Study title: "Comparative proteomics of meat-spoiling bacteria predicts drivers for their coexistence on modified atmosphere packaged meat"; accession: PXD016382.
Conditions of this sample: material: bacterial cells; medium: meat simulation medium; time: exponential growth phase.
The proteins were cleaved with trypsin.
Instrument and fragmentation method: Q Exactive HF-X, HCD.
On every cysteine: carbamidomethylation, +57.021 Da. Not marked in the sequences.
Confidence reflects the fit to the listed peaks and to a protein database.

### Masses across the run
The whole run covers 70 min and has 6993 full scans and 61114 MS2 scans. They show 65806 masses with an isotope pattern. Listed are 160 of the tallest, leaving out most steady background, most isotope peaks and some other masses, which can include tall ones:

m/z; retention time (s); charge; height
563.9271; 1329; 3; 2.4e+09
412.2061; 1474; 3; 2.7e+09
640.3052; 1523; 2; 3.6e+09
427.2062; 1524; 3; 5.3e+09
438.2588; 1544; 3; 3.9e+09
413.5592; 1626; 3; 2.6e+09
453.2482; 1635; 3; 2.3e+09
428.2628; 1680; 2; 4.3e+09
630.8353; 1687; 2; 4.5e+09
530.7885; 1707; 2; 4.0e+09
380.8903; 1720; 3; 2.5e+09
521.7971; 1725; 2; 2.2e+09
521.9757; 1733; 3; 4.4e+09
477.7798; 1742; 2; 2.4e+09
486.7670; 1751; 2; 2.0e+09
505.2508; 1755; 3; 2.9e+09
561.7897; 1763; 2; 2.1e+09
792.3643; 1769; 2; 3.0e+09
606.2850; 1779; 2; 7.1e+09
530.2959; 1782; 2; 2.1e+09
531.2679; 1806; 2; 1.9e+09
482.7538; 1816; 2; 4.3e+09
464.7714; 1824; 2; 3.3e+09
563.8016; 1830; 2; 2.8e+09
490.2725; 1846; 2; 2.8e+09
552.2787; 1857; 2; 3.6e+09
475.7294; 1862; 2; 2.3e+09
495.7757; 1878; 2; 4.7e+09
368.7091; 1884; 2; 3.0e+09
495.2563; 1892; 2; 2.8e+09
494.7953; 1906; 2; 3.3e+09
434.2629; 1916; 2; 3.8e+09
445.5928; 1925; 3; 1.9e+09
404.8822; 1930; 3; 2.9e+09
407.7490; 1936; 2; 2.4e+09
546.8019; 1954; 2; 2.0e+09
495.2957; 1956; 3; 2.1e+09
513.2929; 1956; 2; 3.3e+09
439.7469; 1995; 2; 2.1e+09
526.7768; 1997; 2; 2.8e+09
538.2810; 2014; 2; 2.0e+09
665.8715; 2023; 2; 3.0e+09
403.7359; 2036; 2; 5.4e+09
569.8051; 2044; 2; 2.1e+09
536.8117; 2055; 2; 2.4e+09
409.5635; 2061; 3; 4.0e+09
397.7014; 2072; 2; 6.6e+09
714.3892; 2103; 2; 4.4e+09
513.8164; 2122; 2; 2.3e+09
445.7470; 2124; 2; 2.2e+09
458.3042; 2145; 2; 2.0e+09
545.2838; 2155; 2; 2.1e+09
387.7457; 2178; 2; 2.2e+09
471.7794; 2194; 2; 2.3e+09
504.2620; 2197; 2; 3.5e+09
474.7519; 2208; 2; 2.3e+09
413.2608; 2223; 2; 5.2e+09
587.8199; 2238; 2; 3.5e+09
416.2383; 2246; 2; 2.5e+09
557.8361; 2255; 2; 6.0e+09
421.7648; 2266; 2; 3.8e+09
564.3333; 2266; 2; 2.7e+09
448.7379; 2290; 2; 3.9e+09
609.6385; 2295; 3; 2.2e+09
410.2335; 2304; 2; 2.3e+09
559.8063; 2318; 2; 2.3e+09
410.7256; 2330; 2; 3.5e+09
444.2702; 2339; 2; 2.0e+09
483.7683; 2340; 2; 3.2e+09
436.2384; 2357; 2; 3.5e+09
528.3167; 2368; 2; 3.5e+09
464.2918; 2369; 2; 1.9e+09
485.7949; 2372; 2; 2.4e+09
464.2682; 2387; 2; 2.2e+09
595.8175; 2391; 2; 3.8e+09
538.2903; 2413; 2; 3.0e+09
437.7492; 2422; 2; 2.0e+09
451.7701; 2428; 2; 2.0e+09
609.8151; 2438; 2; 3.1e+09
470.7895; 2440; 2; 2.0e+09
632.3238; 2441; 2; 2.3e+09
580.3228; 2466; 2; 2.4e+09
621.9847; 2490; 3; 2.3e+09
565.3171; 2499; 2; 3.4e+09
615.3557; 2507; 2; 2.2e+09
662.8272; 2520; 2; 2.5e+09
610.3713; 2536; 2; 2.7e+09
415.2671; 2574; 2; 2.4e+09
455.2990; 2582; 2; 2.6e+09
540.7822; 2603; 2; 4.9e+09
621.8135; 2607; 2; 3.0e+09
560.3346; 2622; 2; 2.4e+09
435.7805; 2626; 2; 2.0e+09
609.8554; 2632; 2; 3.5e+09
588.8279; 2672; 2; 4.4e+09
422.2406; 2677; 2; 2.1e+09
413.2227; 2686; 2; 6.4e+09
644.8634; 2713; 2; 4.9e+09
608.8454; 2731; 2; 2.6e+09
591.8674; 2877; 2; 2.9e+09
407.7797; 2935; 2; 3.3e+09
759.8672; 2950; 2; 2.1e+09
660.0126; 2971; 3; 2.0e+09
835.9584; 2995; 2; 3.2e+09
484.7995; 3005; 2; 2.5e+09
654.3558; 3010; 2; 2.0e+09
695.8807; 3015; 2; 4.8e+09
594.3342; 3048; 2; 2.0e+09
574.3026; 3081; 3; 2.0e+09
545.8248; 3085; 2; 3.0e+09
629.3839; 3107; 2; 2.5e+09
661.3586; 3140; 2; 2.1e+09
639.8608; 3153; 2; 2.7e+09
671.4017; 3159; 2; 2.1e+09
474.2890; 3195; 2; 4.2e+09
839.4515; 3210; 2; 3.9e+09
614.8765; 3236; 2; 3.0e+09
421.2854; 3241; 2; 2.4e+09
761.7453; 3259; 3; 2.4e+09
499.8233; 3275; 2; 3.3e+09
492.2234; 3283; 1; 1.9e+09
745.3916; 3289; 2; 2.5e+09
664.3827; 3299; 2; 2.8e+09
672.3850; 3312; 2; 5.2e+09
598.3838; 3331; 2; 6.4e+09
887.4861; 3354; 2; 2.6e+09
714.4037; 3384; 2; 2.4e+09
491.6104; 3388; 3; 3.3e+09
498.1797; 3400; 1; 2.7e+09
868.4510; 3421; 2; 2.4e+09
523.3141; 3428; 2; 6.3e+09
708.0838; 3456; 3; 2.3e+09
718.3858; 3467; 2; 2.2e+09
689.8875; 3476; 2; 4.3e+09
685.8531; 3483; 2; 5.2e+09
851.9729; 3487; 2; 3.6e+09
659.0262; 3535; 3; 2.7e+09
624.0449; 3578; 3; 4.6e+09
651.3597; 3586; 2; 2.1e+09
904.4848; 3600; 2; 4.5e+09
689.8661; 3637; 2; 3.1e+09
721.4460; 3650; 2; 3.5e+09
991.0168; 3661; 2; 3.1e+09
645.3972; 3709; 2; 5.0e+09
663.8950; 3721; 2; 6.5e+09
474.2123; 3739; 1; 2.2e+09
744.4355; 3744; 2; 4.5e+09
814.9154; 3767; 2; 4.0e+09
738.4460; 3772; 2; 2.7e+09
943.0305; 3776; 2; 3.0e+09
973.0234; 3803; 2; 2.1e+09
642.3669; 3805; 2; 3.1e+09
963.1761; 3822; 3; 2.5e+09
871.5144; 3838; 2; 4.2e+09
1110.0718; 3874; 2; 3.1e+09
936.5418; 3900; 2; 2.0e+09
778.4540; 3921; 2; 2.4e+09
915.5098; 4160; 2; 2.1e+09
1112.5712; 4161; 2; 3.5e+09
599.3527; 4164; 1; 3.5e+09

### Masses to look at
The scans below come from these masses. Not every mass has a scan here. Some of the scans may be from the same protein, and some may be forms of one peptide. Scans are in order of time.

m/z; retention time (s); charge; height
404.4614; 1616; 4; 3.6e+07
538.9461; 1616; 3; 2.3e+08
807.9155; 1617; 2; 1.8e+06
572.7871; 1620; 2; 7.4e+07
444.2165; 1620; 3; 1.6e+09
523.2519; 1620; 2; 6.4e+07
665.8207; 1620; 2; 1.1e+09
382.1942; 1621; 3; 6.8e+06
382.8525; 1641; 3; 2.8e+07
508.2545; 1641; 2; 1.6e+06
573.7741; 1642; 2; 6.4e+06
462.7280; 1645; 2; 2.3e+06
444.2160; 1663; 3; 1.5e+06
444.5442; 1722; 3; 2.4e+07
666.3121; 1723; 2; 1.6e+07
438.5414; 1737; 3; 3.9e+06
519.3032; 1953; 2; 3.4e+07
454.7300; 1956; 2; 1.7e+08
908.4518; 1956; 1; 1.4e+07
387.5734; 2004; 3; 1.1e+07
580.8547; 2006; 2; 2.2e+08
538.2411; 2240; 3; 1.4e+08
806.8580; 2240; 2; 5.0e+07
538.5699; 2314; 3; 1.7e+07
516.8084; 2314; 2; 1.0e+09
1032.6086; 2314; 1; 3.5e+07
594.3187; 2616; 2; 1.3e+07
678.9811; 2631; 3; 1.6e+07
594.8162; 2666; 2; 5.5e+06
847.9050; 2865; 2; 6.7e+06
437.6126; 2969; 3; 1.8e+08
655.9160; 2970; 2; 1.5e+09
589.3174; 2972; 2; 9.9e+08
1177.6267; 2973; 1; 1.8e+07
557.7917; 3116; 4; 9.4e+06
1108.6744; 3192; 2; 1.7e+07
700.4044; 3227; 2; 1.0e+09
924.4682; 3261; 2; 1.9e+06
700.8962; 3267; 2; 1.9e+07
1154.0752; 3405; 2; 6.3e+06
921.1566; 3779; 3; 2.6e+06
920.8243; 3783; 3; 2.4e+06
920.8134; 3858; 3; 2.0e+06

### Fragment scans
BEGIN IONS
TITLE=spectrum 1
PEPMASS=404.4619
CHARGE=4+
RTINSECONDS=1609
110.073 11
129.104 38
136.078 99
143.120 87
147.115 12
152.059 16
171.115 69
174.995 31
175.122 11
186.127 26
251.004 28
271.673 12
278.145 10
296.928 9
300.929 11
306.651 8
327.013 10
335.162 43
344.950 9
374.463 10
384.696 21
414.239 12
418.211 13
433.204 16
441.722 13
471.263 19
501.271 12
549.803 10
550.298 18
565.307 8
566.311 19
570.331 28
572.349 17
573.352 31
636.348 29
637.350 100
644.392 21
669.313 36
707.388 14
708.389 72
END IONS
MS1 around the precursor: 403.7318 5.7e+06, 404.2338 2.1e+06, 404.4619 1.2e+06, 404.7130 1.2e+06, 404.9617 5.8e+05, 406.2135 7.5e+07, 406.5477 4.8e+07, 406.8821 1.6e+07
Candidates:
  GVKGEVYNVGGHNER: high, 99%
Ions assigned:
175.122	y1+
418.211	y3+
306.651	y5++
669.313	y6+
335.162	y6++
384.696	y7++
441.722	y8++
471.263	b5+
570.331	b6+
433.204	y8-NH3++
129.104	a2+
414.239	internal VKGE
110.073	imm. H
136.078	imm. Y

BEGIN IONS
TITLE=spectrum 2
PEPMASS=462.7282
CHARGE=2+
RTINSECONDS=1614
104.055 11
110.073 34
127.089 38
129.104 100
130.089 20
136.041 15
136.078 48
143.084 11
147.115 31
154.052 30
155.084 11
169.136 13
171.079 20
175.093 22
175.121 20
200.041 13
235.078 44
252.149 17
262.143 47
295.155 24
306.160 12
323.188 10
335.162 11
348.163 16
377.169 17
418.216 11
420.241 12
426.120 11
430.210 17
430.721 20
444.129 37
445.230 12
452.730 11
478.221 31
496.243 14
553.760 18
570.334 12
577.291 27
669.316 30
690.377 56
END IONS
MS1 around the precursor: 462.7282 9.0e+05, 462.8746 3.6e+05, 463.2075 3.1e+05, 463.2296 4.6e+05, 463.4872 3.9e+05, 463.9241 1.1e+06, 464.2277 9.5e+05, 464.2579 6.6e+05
Candidates:
  SM(ox)LVTDDK: high, 99%
Ions assigned:
147.115	y1+
262.143	y2+
377.169	y3+
478.221	y4+
577.291	y5+
690.377	y6+
235.078	b2+
348.163	b3+
129.104	y1-H2O+
130.089	y1-NH3+
171.079	b2-CH4SO+
104.055	imm. M

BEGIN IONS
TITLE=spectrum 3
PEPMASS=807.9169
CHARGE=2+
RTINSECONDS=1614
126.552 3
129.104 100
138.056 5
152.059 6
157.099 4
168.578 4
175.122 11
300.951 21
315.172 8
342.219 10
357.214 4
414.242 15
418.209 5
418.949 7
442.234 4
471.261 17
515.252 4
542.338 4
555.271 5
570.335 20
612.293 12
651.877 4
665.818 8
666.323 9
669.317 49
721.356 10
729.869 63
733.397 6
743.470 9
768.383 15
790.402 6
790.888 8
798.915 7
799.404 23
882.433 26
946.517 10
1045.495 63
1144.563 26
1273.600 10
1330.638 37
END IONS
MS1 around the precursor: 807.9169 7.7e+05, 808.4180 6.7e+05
The same neutral mass as scan 1, at another charge and at about the same time. Recurring here: that scan's b5+, b6+, y1+, y3+ and y6+.
Candidates:
  GVKGEVYNVGGHNER: high, 99%
Ions assigned:
175.122	y1+
418.209	y3+
555.271	y4+
612.293	y5+
669.317	y6+
768.383	y7+
882.433	y8+
1045.495	y9+
1144.563	y10+
1273.600	y11+
1330.638	y12+
665.818	y12++
729.869	y13++
157.099	b2+
342.219	b4+
471.261	b5+
570.335	b6+
733.397	b7+
946.517	b9+
721.356	y13-NH3++
129.104	a2+
542.338	a6+
798.915	p-H2O++
799.404	p-NH3++
315.172	internal KGE
414.242	internal VKGE
666.323	y12++ 13C

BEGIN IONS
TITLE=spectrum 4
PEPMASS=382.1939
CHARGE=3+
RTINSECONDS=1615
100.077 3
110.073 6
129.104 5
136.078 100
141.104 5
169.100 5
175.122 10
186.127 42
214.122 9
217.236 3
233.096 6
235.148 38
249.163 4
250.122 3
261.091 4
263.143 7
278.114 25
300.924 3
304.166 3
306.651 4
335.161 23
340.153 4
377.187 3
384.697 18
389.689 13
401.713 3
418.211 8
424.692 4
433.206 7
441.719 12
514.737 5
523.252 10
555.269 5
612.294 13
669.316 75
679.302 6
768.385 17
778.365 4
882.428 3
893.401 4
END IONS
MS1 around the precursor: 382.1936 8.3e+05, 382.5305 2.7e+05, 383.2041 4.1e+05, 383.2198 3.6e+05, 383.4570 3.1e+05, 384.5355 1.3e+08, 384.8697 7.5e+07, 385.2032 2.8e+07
Compared with scan 1, the neutral mass is about 470.26 Da lighter. Recurring here: scan 1's y1+, y3+, y5++, y6+, y6++, y7++ and y8++.
Candidates:
  VYNVGGHNER: high, 99%
Ions assigned:
175.122	y1+
304.166	y2+
418.211	y3+
555.269	y4+
612.294	y5+
306.651	y5++
669.316	y6+
335.161	y6++
768.385	y7+
384.697	y7++
882.428	y8+
441.719	y8++
523.252	y9++
263.143	b2+
377.187	b3+
433.206	y8-NH3++
514.737	y9-NH3++
235.148	a2+
186.127	internal NV-CO
214.122	internal NV
110.073	imm. H
136.078	imm. Y

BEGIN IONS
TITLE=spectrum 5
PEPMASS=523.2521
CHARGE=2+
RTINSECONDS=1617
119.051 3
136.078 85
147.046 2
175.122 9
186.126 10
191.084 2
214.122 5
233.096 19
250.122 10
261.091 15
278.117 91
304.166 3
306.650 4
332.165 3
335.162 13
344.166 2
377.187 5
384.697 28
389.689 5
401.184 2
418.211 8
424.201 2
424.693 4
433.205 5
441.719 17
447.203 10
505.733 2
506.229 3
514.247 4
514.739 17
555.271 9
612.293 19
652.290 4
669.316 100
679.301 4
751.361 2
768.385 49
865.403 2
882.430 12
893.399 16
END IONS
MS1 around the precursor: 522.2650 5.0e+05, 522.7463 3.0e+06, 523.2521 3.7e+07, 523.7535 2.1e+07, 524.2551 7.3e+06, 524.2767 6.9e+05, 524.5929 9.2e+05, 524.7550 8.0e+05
Relative to scan 4, this peptide measures about 99.07 Da lighter. The two peak together, so the shorter may have broken off the longer in the ion source. The peaks in common include scan 4's y5+, y5++, y6+, y6++, y7+, y7++, y8+ and y8++. Moved by the same mass: that scan's b3+ to 278.117 (b2+ here).
Candidates:
  YNVGGHNER: high, 99%
Ions assigned:
175.122	y1+
304.166	y2+
418.211	y3+
555.271	y4+
612.293	y5+
306.650	y5++
669.316	y6+
335.162	y6++
768.385	y7+
384.697	y7++
882.430	y8+
441.719	y8++
278.117	b2+
377.187	b3+
401.184	y3-NH3+
652.290	y6-NH3+
751.361	y7-NH3+
865.403	y8-NH3+
433.205	y8-NH3++
261.091	b2-NH3+
250.122	a2+
514.247	p-H2O++
514.739	p-NH3++
186.126	internal NV-CO
214.122	internal NV
136.078	imm. Y

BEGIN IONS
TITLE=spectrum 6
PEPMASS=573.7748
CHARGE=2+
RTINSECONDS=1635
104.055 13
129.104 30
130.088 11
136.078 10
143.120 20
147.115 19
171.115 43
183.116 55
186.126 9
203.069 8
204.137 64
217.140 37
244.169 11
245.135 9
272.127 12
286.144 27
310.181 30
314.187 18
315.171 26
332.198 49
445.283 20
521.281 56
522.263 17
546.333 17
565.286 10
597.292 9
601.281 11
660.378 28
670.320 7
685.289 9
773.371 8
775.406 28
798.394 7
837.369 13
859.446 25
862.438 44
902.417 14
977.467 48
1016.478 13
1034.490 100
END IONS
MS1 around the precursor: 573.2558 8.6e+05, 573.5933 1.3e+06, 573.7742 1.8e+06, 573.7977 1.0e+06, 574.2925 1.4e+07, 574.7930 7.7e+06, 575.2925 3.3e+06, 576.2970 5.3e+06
Candidates:
  MLENHPDYK: high, 99%
Ions assigned:
147.115	y1+
310.181	y2+
522.263	y4+
773.371	y6+
902.417	y7+
245.135	b2+
837.369	b7+
129.104	y1-H2O+
130.088	y1-NH3+
217.140	a2+
104.055	imm. M
136.078	imm. Y

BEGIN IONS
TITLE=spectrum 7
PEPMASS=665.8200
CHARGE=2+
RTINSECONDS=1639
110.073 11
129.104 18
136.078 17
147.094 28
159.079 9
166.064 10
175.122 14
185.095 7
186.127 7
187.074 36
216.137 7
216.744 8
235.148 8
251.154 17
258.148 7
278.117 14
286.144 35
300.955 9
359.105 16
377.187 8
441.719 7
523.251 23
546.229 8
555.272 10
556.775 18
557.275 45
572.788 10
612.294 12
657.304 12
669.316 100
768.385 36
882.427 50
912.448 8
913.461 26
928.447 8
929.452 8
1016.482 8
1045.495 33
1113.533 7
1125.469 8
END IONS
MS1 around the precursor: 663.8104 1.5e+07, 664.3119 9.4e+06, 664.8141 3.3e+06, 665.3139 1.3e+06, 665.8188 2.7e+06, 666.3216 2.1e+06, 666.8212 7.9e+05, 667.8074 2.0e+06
Relative to scan 4, the neutral mass is about 186.07 Da heavier. The two peak together, so the shorter may have broken off the longer in the ion source. Shared peaks include scan 4's y1+, y4+, y5+, y6+, y7+, y8+, y8++ and y9++.
Candidates:
  GEVYNVGGHNER: high, 99%
Ions assigned:
175.122	y1+
555.272	y4+
612.294	y5+
669.316	y6+
768.385	y7+
882.427	y8+
441.719	y8++
1045.495	y9+
523.251	y9++
572.788	y10++
187.074	b2+
286.144	b3+
546.229	b5-NH3+
159.079	a2+
258.148	a3+
657.304	p-NH3++
278.117	internal YN
377.187	internal VYN
110.073	imm. H
136.078	imm. Y

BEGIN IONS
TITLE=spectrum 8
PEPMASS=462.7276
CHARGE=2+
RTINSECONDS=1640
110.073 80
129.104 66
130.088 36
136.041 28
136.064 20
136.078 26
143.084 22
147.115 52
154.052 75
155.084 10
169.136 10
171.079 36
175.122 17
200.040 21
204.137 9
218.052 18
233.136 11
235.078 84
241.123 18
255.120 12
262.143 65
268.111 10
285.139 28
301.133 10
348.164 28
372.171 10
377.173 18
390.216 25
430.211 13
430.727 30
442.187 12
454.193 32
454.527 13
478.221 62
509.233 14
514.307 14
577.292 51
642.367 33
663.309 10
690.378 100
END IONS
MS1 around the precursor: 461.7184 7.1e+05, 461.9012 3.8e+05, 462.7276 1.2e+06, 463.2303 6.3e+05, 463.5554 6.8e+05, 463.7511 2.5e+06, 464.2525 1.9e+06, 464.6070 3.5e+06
The same precursor as scan 2 and at about the same time. The peaks in common include that scan's b2+, b3+, y1+, y2+, y3+, y4+, y5+ and y6+.
Candidates:
  SM(ox)LVTDDK: high, 99%
Ions assigned:
147.115	y1+
262.143	y2+
377.173	y3+
478.221	y4+
577.292	y5+
690.378	y6+
235.078	b2+
348.164	b3+
663.309	b6+
129.104	y1-H2O+
130.088	y1-NH3+
171.079	b2-CH4SO+
430.727	p-CH4SO++

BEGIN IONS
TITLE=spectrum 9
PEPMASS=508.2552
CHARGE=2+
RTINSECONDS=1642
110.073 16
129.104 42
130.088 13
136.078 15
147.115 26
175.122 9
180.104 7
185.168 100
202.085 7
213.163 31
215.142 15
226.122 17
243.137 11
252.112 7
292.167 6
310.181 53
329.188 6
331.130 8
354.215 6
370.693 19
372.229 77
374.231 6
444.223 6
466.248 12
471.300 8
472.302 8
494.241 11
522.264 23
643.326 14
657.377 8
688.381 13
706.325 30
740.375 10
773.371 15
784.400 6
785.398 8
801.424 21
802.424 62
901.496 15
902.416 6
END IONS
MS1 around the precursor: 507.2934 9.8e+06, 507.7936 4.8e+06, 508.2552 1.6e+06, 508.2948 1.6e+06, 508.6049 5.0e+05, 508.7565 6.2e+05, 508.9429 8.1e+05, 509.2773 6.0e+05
Relative to scan 6, this peptide measures about 131.04 Da lighter. The two peak together, so the shorter may have broken off the longer in the ion source. Shared peaks include scan 6's y1+, y2+, y4+, y6+ and y7+. Moved by the same mass: that scan's b7+ to 706.325 (b6+ here).
Candidates:
  LENHPDYK: high, 99%
Ions assigned:
147.115	y1+
310.181	y2+
522.264	y4+
773.371	y6+
902.416	y7+
243.137	b2+
494.241	b4+
706.325	b6+
129.104	y1-H2O+
130.088	y1-NH3+
215.142	a2+
329.188	a3+
466.248	a4+
110.073	imm. H
136.078	imm. Y

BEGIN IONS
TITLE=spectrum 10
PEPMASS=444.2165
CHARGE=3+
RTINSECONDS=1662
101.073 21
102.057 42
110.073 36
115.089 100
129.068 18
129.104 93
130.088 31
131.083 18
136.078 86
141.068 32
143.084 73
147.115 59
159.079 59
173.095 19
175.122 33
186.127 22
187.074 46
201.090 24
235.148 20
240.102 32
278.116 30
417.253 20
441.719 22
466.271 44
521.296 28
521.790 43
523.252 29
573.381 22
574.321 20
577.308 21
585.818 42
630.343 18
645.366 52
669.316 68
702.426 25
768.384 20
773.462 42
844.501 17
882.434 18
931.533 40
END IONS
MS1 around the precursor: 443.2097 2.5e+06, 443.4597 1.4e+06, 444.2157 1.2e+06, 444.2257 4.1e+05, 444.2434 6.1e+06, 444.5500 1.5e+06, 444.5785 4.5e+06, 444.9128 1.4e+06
Same neutral mass as scan 7, in a different charge state and at about the same time. Recurring here: that scan's b2+, y1+, y6+, y7+, y8+, y8++ and y9++.
Candidates:
  GEVYNVGGHNER: high, 99%
Ions assigned:
175.122	y1+
669.316	y6+
768.384	y7+
882.434	y8+
441.719	y8++
523.252	y9++
187.074	b2+
159.079	a2+
102.057	imm. E
110.073	imm. H
136.078	imm. Y

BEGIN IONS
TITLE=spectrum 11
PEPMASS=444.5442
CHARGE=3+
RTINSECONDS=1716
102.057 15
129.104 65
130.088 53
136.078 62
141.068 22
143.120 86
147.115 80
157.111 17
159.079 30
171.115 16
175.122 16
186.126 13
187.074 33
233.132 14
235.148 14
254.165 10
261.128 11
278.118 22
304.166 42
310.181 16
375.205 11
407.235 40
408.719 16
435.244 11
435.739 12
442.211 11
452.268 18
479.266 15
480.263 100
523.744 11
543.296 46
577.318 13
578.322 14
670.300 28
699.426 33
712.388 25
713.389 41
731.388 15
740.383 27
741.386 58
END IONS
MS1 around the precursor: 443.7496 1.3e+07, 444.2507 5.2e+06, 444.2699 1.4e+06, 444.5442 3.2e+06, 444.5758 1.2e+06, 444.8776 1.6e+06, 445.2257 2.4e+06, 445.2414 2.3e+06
Against scan 10, the neutral mass is about 0.98 Da heavier. Recurring here: scan 10's b2+ and y1+. Moved by the same mass, divided by the ion's charge: that scan's y6+ to 670.300, y8++ to 442.211, y9++ to 523.744.
Candidates:
  GEVYNVGGHN(deam)ER: fairly high, 85%
Ions assigned:
175.122	y1+
304.166	y2+
670.300	y6+
442.211	y8++
523.744	y9++
187.074	b2+
157.111	y1-H2O+
159.079	a2+
102.057	imm. E
136.078	imm. Y

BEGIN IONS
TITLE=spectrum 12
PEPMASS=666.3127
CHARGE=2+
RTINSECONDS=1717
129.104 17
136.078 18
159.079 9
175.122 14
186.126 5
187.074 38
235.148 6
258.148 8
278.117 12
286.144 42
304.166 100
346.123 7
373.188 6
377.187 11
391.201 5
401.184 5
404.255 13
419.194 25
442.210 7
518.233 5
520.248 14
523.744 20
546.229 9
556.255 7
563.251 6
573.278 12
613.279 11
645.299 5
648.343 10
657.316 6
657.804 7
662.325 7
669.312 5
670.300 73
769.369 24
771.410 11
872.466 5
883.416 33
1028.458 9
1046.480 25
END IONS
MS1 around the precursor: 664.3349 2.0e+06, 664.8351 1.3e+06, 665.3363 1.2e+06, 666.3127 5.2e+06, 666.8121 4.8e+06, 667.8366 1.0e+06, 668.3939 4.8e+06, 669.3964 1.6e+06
Same neutral mass as scan 11, at another charge and at about the same time. Recurring here: scan 11's b2+, y1+, y2+, y6+, y8++ and y9++.
Candidates:
  GEVYNVGGHN(deam)ER: high, 99%
Ions assigned:
175.122	y1+
304.166	y2+
419.194	y3+
556.255	y4+
613.279	y5+
670.300	y6+
769.369	y7+
883.416	y8+
442.210	y8++
1046.480	y9+
523.744	y9++
573.278	y10++
187.074	b2+
286.144	b3+
563.251	b5+
662.325	b6+
1028.458	b10+
401.184	y3-H2O+
546.229	b5-NH3+
645.299	b6-NH3+
159.079	a2+
258.148	a3+
657.804	p-NH3++
278.117	internal YN
377.187	internal VYN
136.078	imm. Y

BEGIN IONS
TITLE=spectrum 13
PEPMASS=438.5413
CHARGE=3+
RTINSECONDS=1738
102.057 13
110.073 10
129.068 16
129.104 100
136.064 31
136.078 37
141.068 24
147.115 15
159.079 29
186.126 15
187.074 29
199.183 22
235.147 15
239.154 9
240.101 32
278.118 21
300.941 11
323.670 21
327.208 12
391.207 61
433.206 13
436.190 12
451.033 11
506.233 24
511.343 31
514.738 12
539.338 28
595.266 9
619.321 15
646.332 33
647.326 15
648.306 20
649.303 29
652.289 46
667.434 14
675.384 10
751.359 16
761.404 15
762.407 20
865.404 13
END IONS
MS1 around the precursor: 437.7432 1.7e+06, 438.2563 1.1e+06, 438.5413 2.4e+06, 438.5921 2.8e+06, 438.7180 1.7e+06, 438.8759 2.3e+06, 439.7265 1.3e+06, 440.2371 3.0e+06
Compared with scan 7, this peptide measures about 17.02 Da lighter. The peaks in common include that scan's b2+. Shifted by that mass, divided by the ion's charge: scan 7's y5+ to 595.266, y6+ to 652.289, y7+ to 751.359, y8+ to 865.404, y8++ to 433.206.
Candidates:
  GEVYNVGGHN(-nh3)ER: medium, 70%
Ions assigned:
595.266	y5+
652.289	y6+
751.359	y7+
865.404	y8+
433.206	y8++
514.738	y9++
187.074	b2+
159.079	a2+
506.233	internal EVYN
102.057	imm. E
110.073	imm. H
136.078	imm. Y

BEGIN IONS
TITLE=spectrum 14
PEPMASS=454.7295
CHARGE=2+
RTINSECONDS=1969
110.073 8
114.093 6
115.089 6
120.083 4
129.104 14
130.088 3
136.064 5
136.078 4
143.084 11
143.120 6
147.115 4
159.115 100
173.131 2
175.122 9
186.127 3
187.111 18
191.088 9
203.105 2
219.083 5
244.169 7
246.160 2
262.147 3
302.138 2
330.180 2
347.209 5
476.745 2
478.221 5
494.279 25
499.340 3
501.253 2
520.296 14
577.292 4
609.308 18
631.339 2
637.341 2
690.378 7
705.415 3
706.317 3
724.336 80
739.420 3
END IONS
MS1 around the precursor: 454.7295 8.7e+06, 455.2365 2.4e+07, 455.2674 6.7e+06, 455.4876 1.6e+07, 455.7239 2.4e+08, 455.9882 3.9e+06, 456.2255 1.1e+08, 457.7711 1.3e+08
Compared with scan 8, this peptide measures about 16.00 Da lighter. Shared peaks include scan 8's y1+, y2+, y4+, y5+ and y6+. Shifted by that mass: scan 8's b2+ to 219.083.
Candidates:
  SMLVTDDK: fairly high, 90%
Ions assigned:
147.115	y1+
262.147	y2+
478.221	y4+
577.292	y5+
690.378	y6+
219.083	b2+
129.104	y1-H2O+
130.088	y1-NH3+
191.088	a2+

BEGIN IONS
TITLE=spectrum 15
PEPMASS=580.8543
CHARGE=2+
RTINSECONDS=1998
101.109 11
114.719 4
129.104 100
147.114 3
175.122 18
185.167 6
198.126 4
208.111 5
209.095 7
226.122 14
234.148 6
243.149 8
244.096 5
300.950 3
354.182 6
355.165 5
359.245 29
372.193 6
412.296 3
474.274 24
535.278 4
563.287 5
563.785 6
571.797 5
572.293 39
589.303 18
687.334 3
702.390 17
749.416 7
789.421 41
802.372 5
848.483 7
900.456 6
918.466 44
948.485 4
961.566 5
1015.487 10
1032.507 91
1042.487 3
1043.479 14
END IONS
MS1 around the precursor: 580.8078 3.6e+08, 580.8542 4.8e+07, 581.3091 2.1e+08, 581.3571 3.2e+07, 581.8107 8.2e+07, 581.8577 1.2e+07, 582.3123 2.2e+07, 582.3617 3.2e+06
Candidates:
  KAIVTLTAESK: fairly high, 90%
Ions assigned:
147.114	y1+
234.148	y2+
535.278	y5+
749.416	y7+
848.483	y8+
961.566	y9+
412.296	b4+
129.104	y1-H2O+
101.109	a1+
Probable co-eluting peptide: KNESLDDALR [z=2] - y1+ 175.122, b2+ 243.149, y3+ 359.245, b3+ 372.193, y4+ 474.274, y5+ 589.303, b6+ 687.334, y6+ 702.390, y7+ 789.421, b7+ 802.372, y8+ 918.466, y9+ 1032.507

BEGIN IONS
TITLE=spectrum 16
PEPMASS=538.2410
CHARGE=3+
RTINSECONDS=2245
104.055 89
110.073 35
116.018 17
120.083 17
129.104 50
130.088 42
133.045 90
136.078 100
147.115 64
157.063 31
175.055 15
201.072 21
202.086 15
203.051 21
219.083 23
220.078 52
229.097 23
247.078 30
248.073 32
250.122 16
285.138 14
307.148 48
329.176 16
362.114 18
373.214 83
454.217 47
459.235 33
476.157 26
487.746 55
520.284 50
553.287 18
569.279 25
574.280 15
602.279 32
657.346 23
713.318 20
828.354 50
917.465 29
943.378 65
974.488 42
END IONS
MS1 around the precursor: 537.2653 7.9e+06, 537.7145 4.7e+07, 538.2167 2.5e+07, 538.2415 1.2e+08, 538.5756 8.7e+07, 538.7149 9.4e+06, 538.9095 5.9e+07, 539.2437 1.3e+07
Candidates:
  CSNNYGPYHFPEK: high, 99%
Ions assigned:
147.115	y1+
373.214	y3+
520.284	y4+
657.346	y5+
329.176	y5++
917.465	y7+
459.235	y7++
974.488	y8+
487.746	y8++
569.279	y9++
248.073	b2+
362.114	b3+
129.104	y1-H2O+
130.088	y1-NH3+
133.045	a1+
220.078	a2+
202.086	internal SN
229.097	internal NN
285.138	internal HF
110.073	imm. H
120.083	imm. F
136.078	imm. Y

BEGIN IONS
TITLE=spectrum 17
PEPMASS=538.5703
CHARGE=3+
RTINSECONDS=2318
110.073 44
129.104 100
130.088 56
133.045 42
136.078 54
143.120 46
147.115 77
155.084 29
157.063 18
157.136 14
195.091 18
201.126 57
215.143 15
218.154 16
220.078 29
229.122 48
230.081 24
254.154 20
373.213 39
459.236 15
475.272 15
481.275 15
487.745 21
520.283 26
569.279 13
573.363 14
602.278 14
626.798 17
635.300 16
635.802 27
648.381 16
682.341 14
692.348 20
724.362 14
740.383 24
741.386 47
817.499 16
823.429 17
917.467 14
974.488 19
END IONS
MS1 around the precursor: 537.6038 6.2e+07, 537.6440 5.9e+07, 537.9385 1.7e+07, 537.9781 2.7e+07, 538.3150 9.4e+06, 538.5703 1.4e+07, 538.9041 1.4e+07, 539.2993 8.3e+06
Against scan 16, the neutral mass is about 0.99 Da heavier. Shared peaks include that scan's y1+, y3+, y4+, y7+, y7++, y8+, y8++ and y9++.
Candidates:
  CSNN(deam)YGPYHFPEK: medium, 80%
  CSN(deam)NYGPYHFPEK: very low, 15%
Positional isomers that this scan does not fully resolve.
Ions assigned under the best match:
147.115	y1+
373.213	y3+
520.283	y4+
917.467	y7+
459.236	y7++
974.488	y8+
487.745	y8++
569.279	y9++
626.798	y10++
129.104	y1-H2O+
130.088	y1-NH3+
133.045	a1+
220.078	a2+
155.084	internal GP
230.081	internal NN(deam)
110.073	imm. H
136.078	imm. Y

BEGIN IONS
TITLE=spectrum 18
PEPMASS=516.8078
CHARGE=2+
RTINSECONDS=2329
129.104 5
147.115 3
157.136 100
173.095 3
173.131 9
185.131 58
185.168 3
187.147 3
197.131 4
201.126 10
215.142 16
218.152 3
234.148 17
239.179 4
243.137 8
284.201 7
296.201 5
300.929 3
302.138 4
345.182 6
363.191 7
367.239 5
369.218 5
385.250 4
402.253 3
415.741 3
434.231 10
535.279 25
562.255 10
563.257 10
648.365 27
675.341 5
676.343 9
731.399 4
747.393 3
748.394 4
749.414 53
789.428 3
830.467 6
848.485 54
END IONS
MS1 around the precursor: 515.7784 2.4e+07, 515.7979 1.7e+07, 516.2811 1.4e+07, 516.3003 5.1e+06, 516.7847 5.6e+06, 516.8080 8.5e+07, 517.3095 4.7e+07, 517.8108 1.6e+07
Relative to scan 15, the neutral mass is about 128.09 Da lighter. Recurring here: scan 15's y1+, y2+, y5+, y7+ and y8+. Moved by the same mass: that scan's b4+ to 284.201 (b3+ here).
Candidates:
  AIVTLTAESK: high, 99%
Ions assigned:
147.115	y1+
234.148	y2+
363.191	y3+
434.231	y4+
535.279	y5+
648.365	y6+
749.414	y7+
848.485	y8+
185.131	b2+
284.201	b3+
385.250	b4+
129.104	y1-H2O+
345.182	y3-H2O+
731.399	y7-H2O+
830.467	y8-H2O+
415.741	y8-H2O++
367.239	b4-H2O+
157.136	a2+
173.095	internal TA
173.131	internal VT-CO
187.147	internal TL-CO
197.131	internal TL-H2O
201.126	internal VT
215.142	internal TL
302.138	internal TAE

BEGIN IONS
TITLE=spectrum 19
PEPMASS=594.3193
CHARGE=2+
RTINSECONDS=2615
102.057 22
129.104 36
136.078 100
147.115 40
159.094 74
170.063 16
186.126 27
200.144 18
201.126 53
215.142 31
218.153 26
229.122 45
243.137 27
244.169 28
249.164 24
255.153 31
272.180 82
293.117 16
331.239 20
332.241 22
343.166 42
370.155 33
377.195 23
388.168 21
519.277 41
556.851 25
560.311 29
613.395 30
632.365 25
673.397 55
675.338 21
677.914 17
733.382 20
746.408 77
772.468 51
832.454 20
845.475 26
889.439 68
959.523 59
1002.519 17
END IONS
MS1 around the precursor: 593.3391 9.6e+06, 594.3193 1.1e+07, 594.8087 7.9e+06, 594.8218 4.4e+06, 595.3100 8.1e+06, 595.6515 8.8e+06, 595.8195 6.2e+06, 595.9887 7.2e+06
Candidates:
  VENVNIMNVR: fairly high, 90%
Ions assigned:
519.277	y4+
632.365	y5+
746.408	y6+
845.475	y7+
959.523	y8+
229.122	b2+
343.166	b3+
201.126	a2+
102.057	imm. E

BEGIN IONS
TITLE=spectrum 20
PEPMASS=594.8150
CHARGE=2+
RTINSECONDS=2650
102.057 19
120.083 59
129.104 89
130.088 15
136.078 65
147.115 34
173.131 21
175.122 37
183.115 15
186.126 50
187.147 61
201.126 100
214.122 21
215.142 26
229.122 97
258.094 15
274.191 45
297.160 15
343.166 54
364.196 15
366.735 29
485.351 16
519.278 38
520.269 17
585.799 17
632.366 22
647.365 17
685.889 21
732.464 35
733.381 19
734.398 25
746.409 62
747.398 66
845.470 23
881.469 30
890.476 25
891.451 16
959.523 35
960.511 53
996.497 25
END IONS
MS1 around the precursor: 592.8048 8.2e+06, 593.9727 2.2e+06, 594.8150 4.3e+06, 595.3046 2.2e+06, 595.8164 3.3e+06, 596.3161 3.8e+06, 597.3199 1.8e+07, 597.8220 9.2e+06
Candidates:
  VENVN(deam)IMNVR: low, 45%
  VEN(deam)VNIMNVR: very low, 35%
  VENVNIMNVR selected as M+1: very low, 10%
Ions assigned under the best match:
175.122	y1+
274.191	y2+
519.278	y4+
632.366	y5+
747.398	y6+
960.511	y8+
229.122	b2+
343.166	b3+
996.497	b9-H2O+
201.126	a2+
102.057	imm. E

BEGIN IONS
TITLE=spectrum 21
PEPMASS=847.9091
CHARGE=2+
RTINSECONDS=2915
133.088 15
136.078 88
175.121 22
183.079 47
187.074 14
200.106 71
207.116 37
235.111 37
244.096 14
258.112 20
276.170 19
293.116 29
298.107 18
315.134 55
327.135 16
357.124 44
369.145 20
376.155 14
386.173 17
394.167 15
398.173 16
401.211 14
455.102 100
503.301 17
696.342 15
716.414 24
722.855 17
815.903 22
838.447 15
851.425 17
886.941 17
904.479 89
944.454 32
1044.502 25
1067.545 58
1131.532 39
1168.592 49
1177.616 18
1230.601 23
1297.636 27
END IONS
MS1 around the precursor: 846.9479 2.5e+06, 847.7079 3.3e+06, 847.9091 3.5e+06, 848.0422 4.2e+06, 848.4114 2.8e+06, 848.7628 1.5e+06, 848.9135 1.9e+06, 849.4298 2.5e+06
Candidates:
  AYYETYGMNVNITR: high, 99%
Ions assigned:
175.121	y1+
276.170	y2+
503.301	y4+
716.414	y6+
904.479	y8+
1067.545	y9+
1168.592	y10+
1297.636	y11+
235.111	b2+
398.173	b3+
207.116	a2+
376.155	internal YET-H2O
394.167	internal YET
136.078	imm. Y

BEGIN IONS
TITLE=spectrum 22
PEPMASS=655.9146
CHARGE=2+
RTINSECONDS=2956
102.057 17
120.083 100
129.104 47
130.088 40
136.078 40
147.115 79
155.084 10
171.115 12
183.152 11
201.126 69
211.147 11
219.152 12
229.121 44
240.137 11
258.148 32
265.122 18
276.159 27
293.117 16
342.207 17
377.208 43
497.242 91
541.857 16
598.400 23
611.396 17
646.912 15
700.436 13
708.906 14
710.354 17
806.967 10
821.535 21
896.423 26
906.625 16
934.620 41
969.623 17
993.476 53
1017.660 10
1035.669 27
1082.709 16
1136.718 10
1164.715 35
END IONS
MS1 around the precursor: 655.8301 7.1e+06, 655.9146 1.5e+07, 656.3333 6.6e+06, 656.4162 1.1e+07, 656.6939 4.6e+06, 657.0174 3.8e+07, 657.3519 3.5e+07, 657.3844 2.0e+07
Candidates:
  DIILRPIITEK: high, 99%
Ions assigned:
147.115	y1+
276.159	y2+
377.208	y3+
700.436	y6+
969.623	y8+
1082.709	y9+
541.857	y9++
598.400	y10++
229.121	b2+
342.207	b3+
611.396	b5+
821.535	b7+
934.620	b8+
1035.669	b9+
1164.715	b10+
129.104	y1-H2O+
130.088	y1-NH3+
258.148	y2-H2O+
1017.660	b9-H2O+
201.126	a2+
906.625	a8+
1136.718	a10+
646.912	p-H2O++
183.152	internal PI-CO
211.147	internal PI
102.057	imm. E

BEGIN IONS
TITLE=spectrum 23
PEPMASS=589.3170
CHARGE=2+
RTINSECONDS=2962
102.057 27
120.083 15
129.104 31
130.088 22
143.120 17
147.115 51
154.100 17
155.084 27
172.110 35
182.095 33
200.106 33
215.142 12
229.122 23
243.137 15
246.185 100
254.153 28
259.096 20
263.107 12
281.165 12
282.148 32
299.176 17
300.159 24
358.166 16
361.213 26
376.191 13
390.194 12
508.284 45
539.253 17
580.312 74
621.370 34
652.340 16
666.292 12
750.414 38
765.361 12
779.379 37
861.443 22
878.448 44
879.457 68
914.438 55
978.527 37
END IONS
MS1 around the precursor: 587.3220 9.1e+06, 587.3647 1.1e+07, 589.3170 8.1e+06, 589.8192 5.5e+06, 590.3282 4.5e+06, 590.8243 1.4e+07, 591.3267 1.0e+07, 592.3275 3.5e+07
Candidates:
  QAVEEIFDVK: high, 99%
Ions assigned:
147.115	y1+
246.185	y2+
361.213	y3+
508.284	y4+
621.370	y5+
750.414	y6+
879.457	y7+
978.527	y8+
200.106	b2+
299.176	b3+
129.104	y1-H2O+
130.088	y1-NH3+
861.443	y7-H2O+
182.095	b2-H2O+
281.165	b3-H2O+
282.148	b3-NH3+
539.253	b5-H2O+
652.340	b6-H2O+
914.438	b8-H2O+
172.110	a2+
580.312	p-H2O++
215.142	internal EI-CO
229.122	internal VE
243.137	internal EI
259.096	internal EE
263.107	internal FD
300.159	internal AVE
358.166	internal VEE
376.191	internal IFD
102.057	imm. E
120.083	imm. F

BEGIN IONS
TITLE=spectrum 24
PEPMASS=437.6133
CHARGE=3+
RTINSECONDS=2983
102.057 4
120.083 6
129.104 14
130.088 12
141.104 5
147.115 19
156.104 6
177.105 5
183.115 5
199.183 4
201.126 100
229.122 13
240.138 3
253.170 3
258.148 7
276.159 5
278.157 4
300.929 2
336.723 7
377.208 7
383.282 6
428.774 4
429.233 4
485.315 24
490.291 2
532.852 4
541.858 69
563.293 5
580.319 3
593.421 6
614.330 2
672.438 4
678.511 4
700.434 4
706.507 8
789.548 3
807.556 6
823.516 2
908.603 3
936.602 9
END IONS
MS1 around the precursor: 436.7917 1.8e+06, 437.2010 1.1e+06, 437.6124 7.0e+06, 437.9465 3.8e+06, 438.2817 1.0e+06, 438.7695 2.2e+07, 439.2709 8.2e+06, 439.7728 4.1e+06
The same neutral mass as scan 22, in a different charge state and at about the same time. Shared peaks include scan 22's b2+, y1+, y2+, y3+, y6+ and y9++.
Candidates:
  DIILRPIITEK: high, 99%
Ions assigned:
147.115	y1+
276.159	y2+
377.208	y3+
490.291	y4+
700.434	y6+
428.774	y7++
485.315	y8++
541.858	y9++
229.122	b2+
129.104	y1-H2O+
130.088	y1-NH3+
258.148	y2-H2O+
532.852	y9-H2O++
201.126	a2+
383.282	internal ILR
102.057	imm. E

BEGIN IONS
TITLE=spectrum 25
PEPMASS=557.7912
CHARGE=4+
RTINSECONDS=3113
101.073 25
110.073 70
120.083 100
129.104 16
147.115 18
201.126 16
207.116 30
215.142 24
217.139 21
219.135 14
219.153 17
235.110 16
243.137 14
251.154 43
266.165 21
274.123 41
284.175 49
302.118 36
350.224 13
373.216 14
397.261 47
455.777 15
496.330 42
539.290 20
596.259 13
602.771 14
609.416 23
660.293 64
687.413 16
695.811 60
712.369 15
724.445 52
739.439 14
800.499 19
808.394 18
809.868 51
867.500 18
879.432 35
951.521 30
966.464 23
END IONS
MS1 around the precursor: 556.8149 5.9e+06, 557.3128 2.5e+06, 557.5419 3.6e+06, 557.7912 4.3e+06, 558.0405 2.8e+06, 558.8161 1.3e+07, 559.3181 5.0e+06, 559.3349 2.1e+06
Candidates:
  DWLHVQDHCQAIDLVLHK selected as M+1: high, 99%
Ions assigned:
147.115	y1+
284.175	y2+
397.261	y3+
496.330	y4+
609.416	y5+
724.445	y6+
302.118	b2+
596.259	b9++
660.293	b10++
695.811	b11++
809.868	b13++
129.104	y1-H2O+
266.165	y2-H2O+
274.123	a2+
251.154	internal LH
350.224	internal LHV
101.073	imm. Q
110.073	imm. H

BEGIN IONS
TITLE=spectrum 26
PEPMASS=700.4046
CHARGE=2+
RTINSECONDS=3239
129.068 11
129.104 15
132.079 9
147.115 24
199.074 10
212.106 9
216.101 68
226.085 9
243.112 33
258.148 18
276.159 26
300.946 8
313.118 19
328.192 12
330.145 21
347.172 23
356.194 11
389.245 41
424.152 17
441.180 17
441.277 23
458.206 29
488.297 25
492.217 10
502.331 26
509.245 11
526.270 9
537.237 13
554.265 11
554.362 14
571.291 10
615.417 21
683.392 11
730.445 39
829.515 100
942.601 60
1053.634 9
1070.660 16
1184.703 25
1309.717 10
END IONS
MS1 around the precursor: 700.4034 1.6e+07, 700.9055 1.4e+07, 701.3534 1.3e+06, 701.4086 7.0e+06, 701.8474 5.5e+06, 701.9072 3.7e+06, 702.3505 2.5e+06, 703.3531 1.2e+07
Candidates:
  TNNQIVDIIIEK: high, 99%
Ions assigned:
147.115	y1+
276.159	y2+
389.245	y3+
502.331	y4+
615.417	y5+
730.445	y6+
829.515	y7+
942.601	y8+
1070.660	y9+
1184.703	y10+
216.101	b2+
330.145	b3+
458.206	b4+
571.291	b5+
129.104	y1-H2O+
258.148	y2-H2O+
1053.634	y9-NH3+
199.074	b2-NH3+
313.118	b3-NH3+
441.180	b4-NH3+
554.265	b5-NH3+
243.112	internal NQ
328.192	internal IVD
441.277	internal IVDI

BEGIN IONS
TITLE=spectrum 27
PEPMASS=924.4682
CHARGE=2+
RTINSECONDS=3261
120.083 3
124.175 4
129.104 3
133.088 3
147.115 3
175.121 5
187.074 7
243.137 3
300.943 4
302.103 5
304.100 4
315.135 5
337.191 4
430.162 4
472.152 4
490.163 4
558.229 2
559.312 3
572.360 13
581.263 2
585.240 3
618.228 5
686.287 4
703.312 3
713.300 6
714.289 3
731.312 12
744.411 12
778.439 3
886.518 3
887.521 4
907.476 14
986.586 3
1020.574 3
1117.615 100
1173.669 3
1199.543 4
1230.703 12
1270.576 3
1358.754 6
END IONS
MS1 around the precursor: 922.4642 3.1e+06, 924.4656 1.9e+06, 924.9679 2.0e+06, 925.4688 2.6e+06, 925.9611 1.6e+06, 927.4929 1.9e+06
Candidates:
  GMDGEQLPIYGDGLNIR: high, 99%
Ions assigned:
175.121	y1+
572.360	y5+
744.411	y7+
907.476	y8+
1117.615	y10+
559.312	y10++
1230.703	y11+
1358.754	y12+
304.100	b3+
490.163	b5+
618.228	b6+
731.312	b7+
472.152	b5-H2O+
713.300	b7-H2O+
714.289	b7-NH3+
187.074	internal GE
302.103	internal DGE
315.135	internal GEQ
430.162	internal DGEQ

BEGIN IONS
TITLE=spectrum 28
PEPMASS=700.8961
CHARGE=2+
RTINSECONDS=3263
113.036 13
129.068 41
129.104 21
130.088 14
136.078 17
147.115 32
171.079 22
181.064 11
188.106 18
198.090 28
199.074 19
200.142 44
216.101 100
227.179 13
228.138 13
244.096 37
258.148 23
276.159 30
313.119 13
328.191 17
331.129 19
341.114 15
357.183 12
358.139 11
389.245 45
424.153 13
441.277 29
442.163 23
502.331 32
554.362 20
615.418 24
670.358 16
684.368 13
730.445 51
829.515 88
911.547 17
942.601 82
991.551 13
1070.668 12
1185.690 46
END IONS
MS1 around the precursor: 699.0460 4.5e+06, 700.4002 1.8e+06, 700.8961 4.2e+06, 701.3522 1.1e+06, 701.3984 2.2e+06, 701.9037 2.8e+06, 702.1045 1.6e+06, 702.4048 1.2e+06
Against scan 26, the neutral mass is about 0.98 Da heavier. The peaks in common include that scan's y2+, y3+, y4+, y5+, y6+, y7+, y8+ and y9+. Moved by the same mass: scan 26's b3+ to 331.129, y10+ to 1185.690.
Candidates:
  TNN(deam)QIVDIIIEK: high, 99%
Ions assigned:
147.115	y1+
276.159	y2+
389.245	y3+
502.331	y4+
615.418	y5+
730.445	y6+
829.515	y7+
942.601	y8+
1070.668	y9+
1185.690	y10+
216.101	b2+
331.129	b3+
129.104	y1-H2O+
130.088	y1-NH3+
258.148	y2-H2O+
198.090	b2-H2O+
199.074	b2-NH3+
313.119	b3-H2O+
442.163	b4-NH3+
188.106	a2+
227.179	internal II
244.096	internal N(deam)Q
328.191	internal IVD
357.183	internal N(deam)QI
358.139	internal NN(deam)Q
441.277	internal IVDI

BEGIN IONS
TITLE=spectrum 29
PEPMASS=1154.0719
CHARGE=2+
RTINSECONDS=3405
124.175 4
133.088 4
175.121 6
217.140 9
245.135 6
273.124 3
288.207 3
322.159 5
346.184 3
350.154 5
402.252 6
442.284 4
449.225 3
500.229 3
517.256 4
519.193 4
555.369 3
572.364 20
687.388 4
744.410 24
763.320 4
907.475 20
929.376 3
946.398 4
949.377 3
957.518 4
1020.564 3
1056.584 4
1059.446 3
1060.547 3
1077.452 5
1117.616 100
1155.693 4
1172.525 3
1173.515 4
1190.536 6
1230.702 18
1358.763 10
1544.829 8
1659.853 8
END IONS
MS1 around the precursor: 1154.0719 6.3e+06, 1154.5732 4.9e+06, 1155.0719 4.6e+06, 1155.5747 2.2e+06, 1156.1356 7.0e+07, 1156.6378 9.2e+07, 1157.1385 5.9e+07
Against scan 27, the neutral mass is about 459.21 Da heavier. Shared peaks include that scan's y1+, y5+, y7+, y8+, y10+, y11+ and y12+. Moved by the same mass: scan 27's b3+ to 763.320 (b7+ here), b6+ to 1077.452 (b10+ here), b7+ to 1190.536 (b11+ here).
Candidates:
  MITNGMDGEQLPIYGDGLNIR: high, 99%
Ions assigned:
175.121	y1+
288.207	y2+
402.252	y3+
572.364	y5+
687.388	y6+
744.410	y7+
907.475	y8+
1020.564	y9+
1117.616	y10+
1230.702	y11+
1358.763	y12+
1544.829	y14+
1659.853	y15+
245.135	b2+
346.184	b3+
517.256	b5+
763.320	b7+
1077.452	b10+
1190.536	b11+
500.229	b5-NH3+
1059.446	b10-H2O+
1172.525	b11-H2O+
1173.515	b11-NH3+
217.140	a2+
273.124	internal TNG

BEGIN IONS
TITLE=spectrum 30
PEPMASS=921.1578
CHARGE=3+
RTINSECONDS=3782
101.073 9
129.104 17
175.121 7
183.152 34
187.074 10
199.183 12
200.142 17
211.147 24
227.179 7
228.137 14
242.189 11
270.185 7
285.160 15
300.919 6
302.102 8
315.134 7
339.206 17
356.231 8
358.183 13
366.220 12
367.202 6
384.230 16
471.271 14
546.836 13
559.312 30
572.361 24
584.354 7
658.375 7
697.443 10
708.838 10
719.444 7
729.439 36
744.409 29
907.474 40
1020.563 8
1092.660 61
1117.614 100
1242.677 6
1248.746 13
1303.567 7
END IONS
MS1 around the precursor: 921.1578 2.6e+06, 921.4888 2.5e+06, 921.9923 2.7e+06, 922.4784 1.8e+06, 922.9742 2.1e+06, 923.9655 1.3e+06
Candidates:
  LIPLM(ox)ITNGMDGEQLPIYGDGLNIR selected as M+2: medium, 80%
  LIPLM(ox)ITN(deam)GMDGEQLPIYGDGLNIR selected as M+1: very low, 10%
A deamidated peptide is hard to tell from a heavier isotope of the unmodified one.
Ions assigned under the best match:
175.121	y1+
572.361	y5+
744.409	y7+
907.474	y8+
1020.563	y9+
1117.614	y10+
559.312	y10++
227.179	b2+
584.354	b5+
697.443	b6+
199.183	a2+
285.160	internal GLN
302.102	internal DGE
315.134	internal GEQ
339.206	internal QLP
358.183	internal PLM(ox)
471.271	internal IPLM(ox)
101.073	imm. Q

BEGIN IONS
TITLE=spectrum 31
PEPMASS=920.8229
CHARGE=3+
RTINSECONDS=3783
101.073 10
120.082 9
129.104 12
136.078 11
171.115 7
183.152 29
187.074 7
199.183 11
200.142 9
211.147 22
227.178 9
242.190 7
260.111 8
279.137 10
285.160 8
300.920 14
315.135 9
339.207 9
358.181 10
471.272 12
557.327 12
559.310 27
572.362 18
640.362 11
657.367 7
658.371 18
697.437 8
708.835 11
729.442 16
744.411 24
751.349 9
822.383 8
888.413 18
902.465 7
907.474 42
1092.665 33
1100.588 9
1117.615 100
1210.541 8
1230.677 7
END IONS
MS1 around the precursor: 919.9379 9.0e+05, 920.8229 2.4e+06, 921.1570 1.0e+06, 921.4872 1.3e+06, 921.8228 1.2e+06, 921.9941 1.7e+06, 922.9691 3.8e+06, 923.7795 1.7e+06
Candidates:
  LIPLM(ox)ITNGMDGEQLPIYGDGLNIR selected as M+1: low, 55%
  LIPLM(ox)ITN(deam)GMDGEQLPIYGDGLNIR: very low, 25%
  LIPLMITNGM(ox)DGEQLPIYGDGLNIR selected as M+1: very low, 5%
Ions assigned under the best match:
572.362	y5+
744.411	y7+
907.474	y8+
1117.615	y10+
559.310	y10++
1230.677	y11+
227.178	b2+
697.437	b6+
1100.588	b10+
199.183	a2+
171.115	internal GL
183.152	internal IP-CO
187.074	internal GE
211.147	internal IP
285.160	internal GLN
315.135	internal GEQ
339.207	internal QLP
358.181	internal PLM(ox)
471.272	internal IPLM(ox)
101.073	imm. Q
136.078	imm. Y

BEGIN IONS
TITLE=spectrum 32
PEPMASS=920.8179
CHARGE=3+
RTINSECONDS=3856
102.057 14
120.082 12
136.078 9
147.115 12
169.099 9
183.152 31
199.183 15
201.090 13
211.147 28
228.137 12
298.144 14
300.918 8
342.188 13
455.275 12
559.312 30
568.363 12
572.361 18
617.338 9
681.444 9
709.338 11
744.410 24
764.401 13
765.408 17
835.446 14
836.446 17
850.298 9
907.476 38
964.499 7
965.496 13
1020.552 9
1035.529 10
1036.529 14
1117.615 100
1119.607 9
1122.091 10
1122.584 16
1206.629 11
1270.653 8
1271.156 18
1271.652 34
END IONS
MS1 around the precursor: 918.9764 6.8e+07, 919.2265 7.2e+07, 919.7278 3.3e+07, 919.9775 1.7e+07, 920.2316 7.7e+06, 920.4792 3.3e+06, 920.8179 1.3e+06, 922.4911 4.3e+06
Compared with scan 29, the neutral mass is about 453.30 Da heavier. Shared peaks include scan 29's y5+, y7+, y8+, y9+ and y10+.
Candidates:
  LIPLMITN(deam)GM(ox)DGEQLPIYGDGLNIR: medium, 70%
  LIPLMITNGM(ox)DGEQLPIYGDGLNIR selected as M+1: very low, 5%
A deamidated peptide is hard to tell from a heavier isotope of the unmodified one.
Ions assigned under the best match:
572.361	y5+
744.410	y7+
907.476	y8+
1020.552	y9+
1117.615	y10+
559.312	y10++
568.363	b5+
681.444	b6+
764.401	y14-NH3++
199.183	a2+
183.152	internal IP-CO
211.147	internal IP
228.137	internal LN
342.188	internal PLM
455.275	internal IPLM
102.057	imm. E
136.078	imm. Y

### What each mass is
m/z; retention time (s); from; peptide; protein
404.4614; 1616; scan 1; GVKGEVYNVGGHNER; rfbB
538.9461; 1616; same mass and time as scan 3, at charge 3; GVKGEVYNVGGHNER; rfbB
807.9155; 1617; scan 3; GVKGEVYNVGGHNER; rfbB
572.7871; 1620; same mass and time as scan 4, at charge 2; VYNVGGHNER; rfbB
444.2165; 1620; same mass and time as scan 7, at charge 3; GEVYNVGGHNER; rfbB
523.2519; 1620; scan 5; YNVGGHNER; rfbB
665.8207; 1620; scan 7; GEVYNVGGHNER; rfbB
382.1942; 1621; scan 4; VYNVGGHNER; rfbB
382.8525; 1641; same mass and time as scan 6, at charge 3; MLENHPDYK; rfbB
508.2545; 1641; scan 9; LENHPDYK; rfbB
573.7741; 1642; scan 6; MLENHPDYK; rfbB
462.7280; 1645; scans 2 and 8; SM(ox)LVTDDK; rplW
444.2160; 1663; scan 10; GEVYNVGGHNER; rfbB
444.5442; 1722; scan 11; GEVYNVGGHN(deam)ER; rfbB
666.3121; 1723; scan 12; GEVYNVGGHN(deam)ER; rfbB
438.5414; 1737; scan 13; GEVYNVGGHN(-nh3)ER (uncertain); rfbB, if the peptide is right
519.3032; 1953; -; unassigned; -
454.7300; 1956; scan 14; SMLVTDDK; rplW
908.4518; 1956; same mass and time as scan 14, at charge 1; SMLVTDDK; rplW
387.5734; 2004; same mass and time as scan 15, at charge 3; KAIVTLTAESK; rplW
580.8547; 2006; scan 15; KAIVTLTAESK; rplW
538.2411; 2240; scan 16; CSNNYGPYHFPEK; rfbB
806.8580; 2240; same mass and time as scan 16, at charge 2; CSNNYGPYHFPEK; rfbB
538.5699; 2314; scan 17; CSNN(deam)YGPYHFPEK (site uncertain); rfbB
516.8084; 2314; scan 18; AIVTLTAESK; rplW
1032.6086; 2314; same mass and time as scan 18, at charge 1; AIVTLTAESK; rplW
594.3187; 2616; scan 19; VENVNIMNVR; rplW
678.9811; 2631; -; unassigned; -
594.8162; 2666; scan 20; VENVN(deam)IMNVR (modification uncertain); rplW
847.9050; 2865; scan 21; AYYETYGMNVNITR; rfbB
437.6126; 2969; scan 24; DIILRPIITEK; rplW
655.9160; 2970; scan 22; DIILRPIITEK; rplW
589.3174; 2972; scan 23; QAVEEIFDVK; rplW
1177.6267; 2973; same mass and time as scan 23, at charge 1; QAVEEIFDVK; rplW
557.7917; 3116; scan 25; DWLHVQDHCQAIDLVLHK selected as M+1; rfbB
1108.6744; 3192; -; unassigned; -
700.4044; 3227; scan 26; TNNQIVDIIIEK; rfbB
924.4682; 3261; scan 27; GMDGEQLPIYGDGLNIR; rfbB
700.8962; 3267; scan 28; TNN(deam)QIVDIIIEK; rfbB
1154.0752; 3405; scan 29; MITNGMDGEQLPIYGDGLNIR; rfbB
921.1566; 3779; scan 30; LIPLM(ox)ITNGMDGEQLPIYGDGLNIR selected as M+2 (uncertain); rfbB
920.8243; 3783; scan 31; LIPLM(ox)ITNGMDGEQLPIYGDGLNIR selected as M+1 (modification uncertain); rfbB
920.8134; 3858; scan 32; LIPLMITN(deam)GM(ox)DGEQLPIYGDGLNIR (uncertain); rfbB, if the peptide is right

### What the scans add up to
- Scans 1, 3, 4, 5, 6, 7, 9, 10, 11, 12, 16, 17, 21, 25, 26, 27, 28, 29, 30 and 31: 13 peptides of dTDP-glucose 4,6-dehydratase (rfbB, A0A4R9CNZ2). These scans cover residues 20-28 and 163-259 of its 328 residues. Scans 13 and 32 may belong here too.
- Scans 2, 8, 14, 15, 18, 19, 20, 22, 23 and 24: 6 peptides of Large ribosomal subunit protein uL23 (rplW, A0A2R7ZU71). These scans cover residues 5-23, 40-59 and 77-87 of its 94 residues.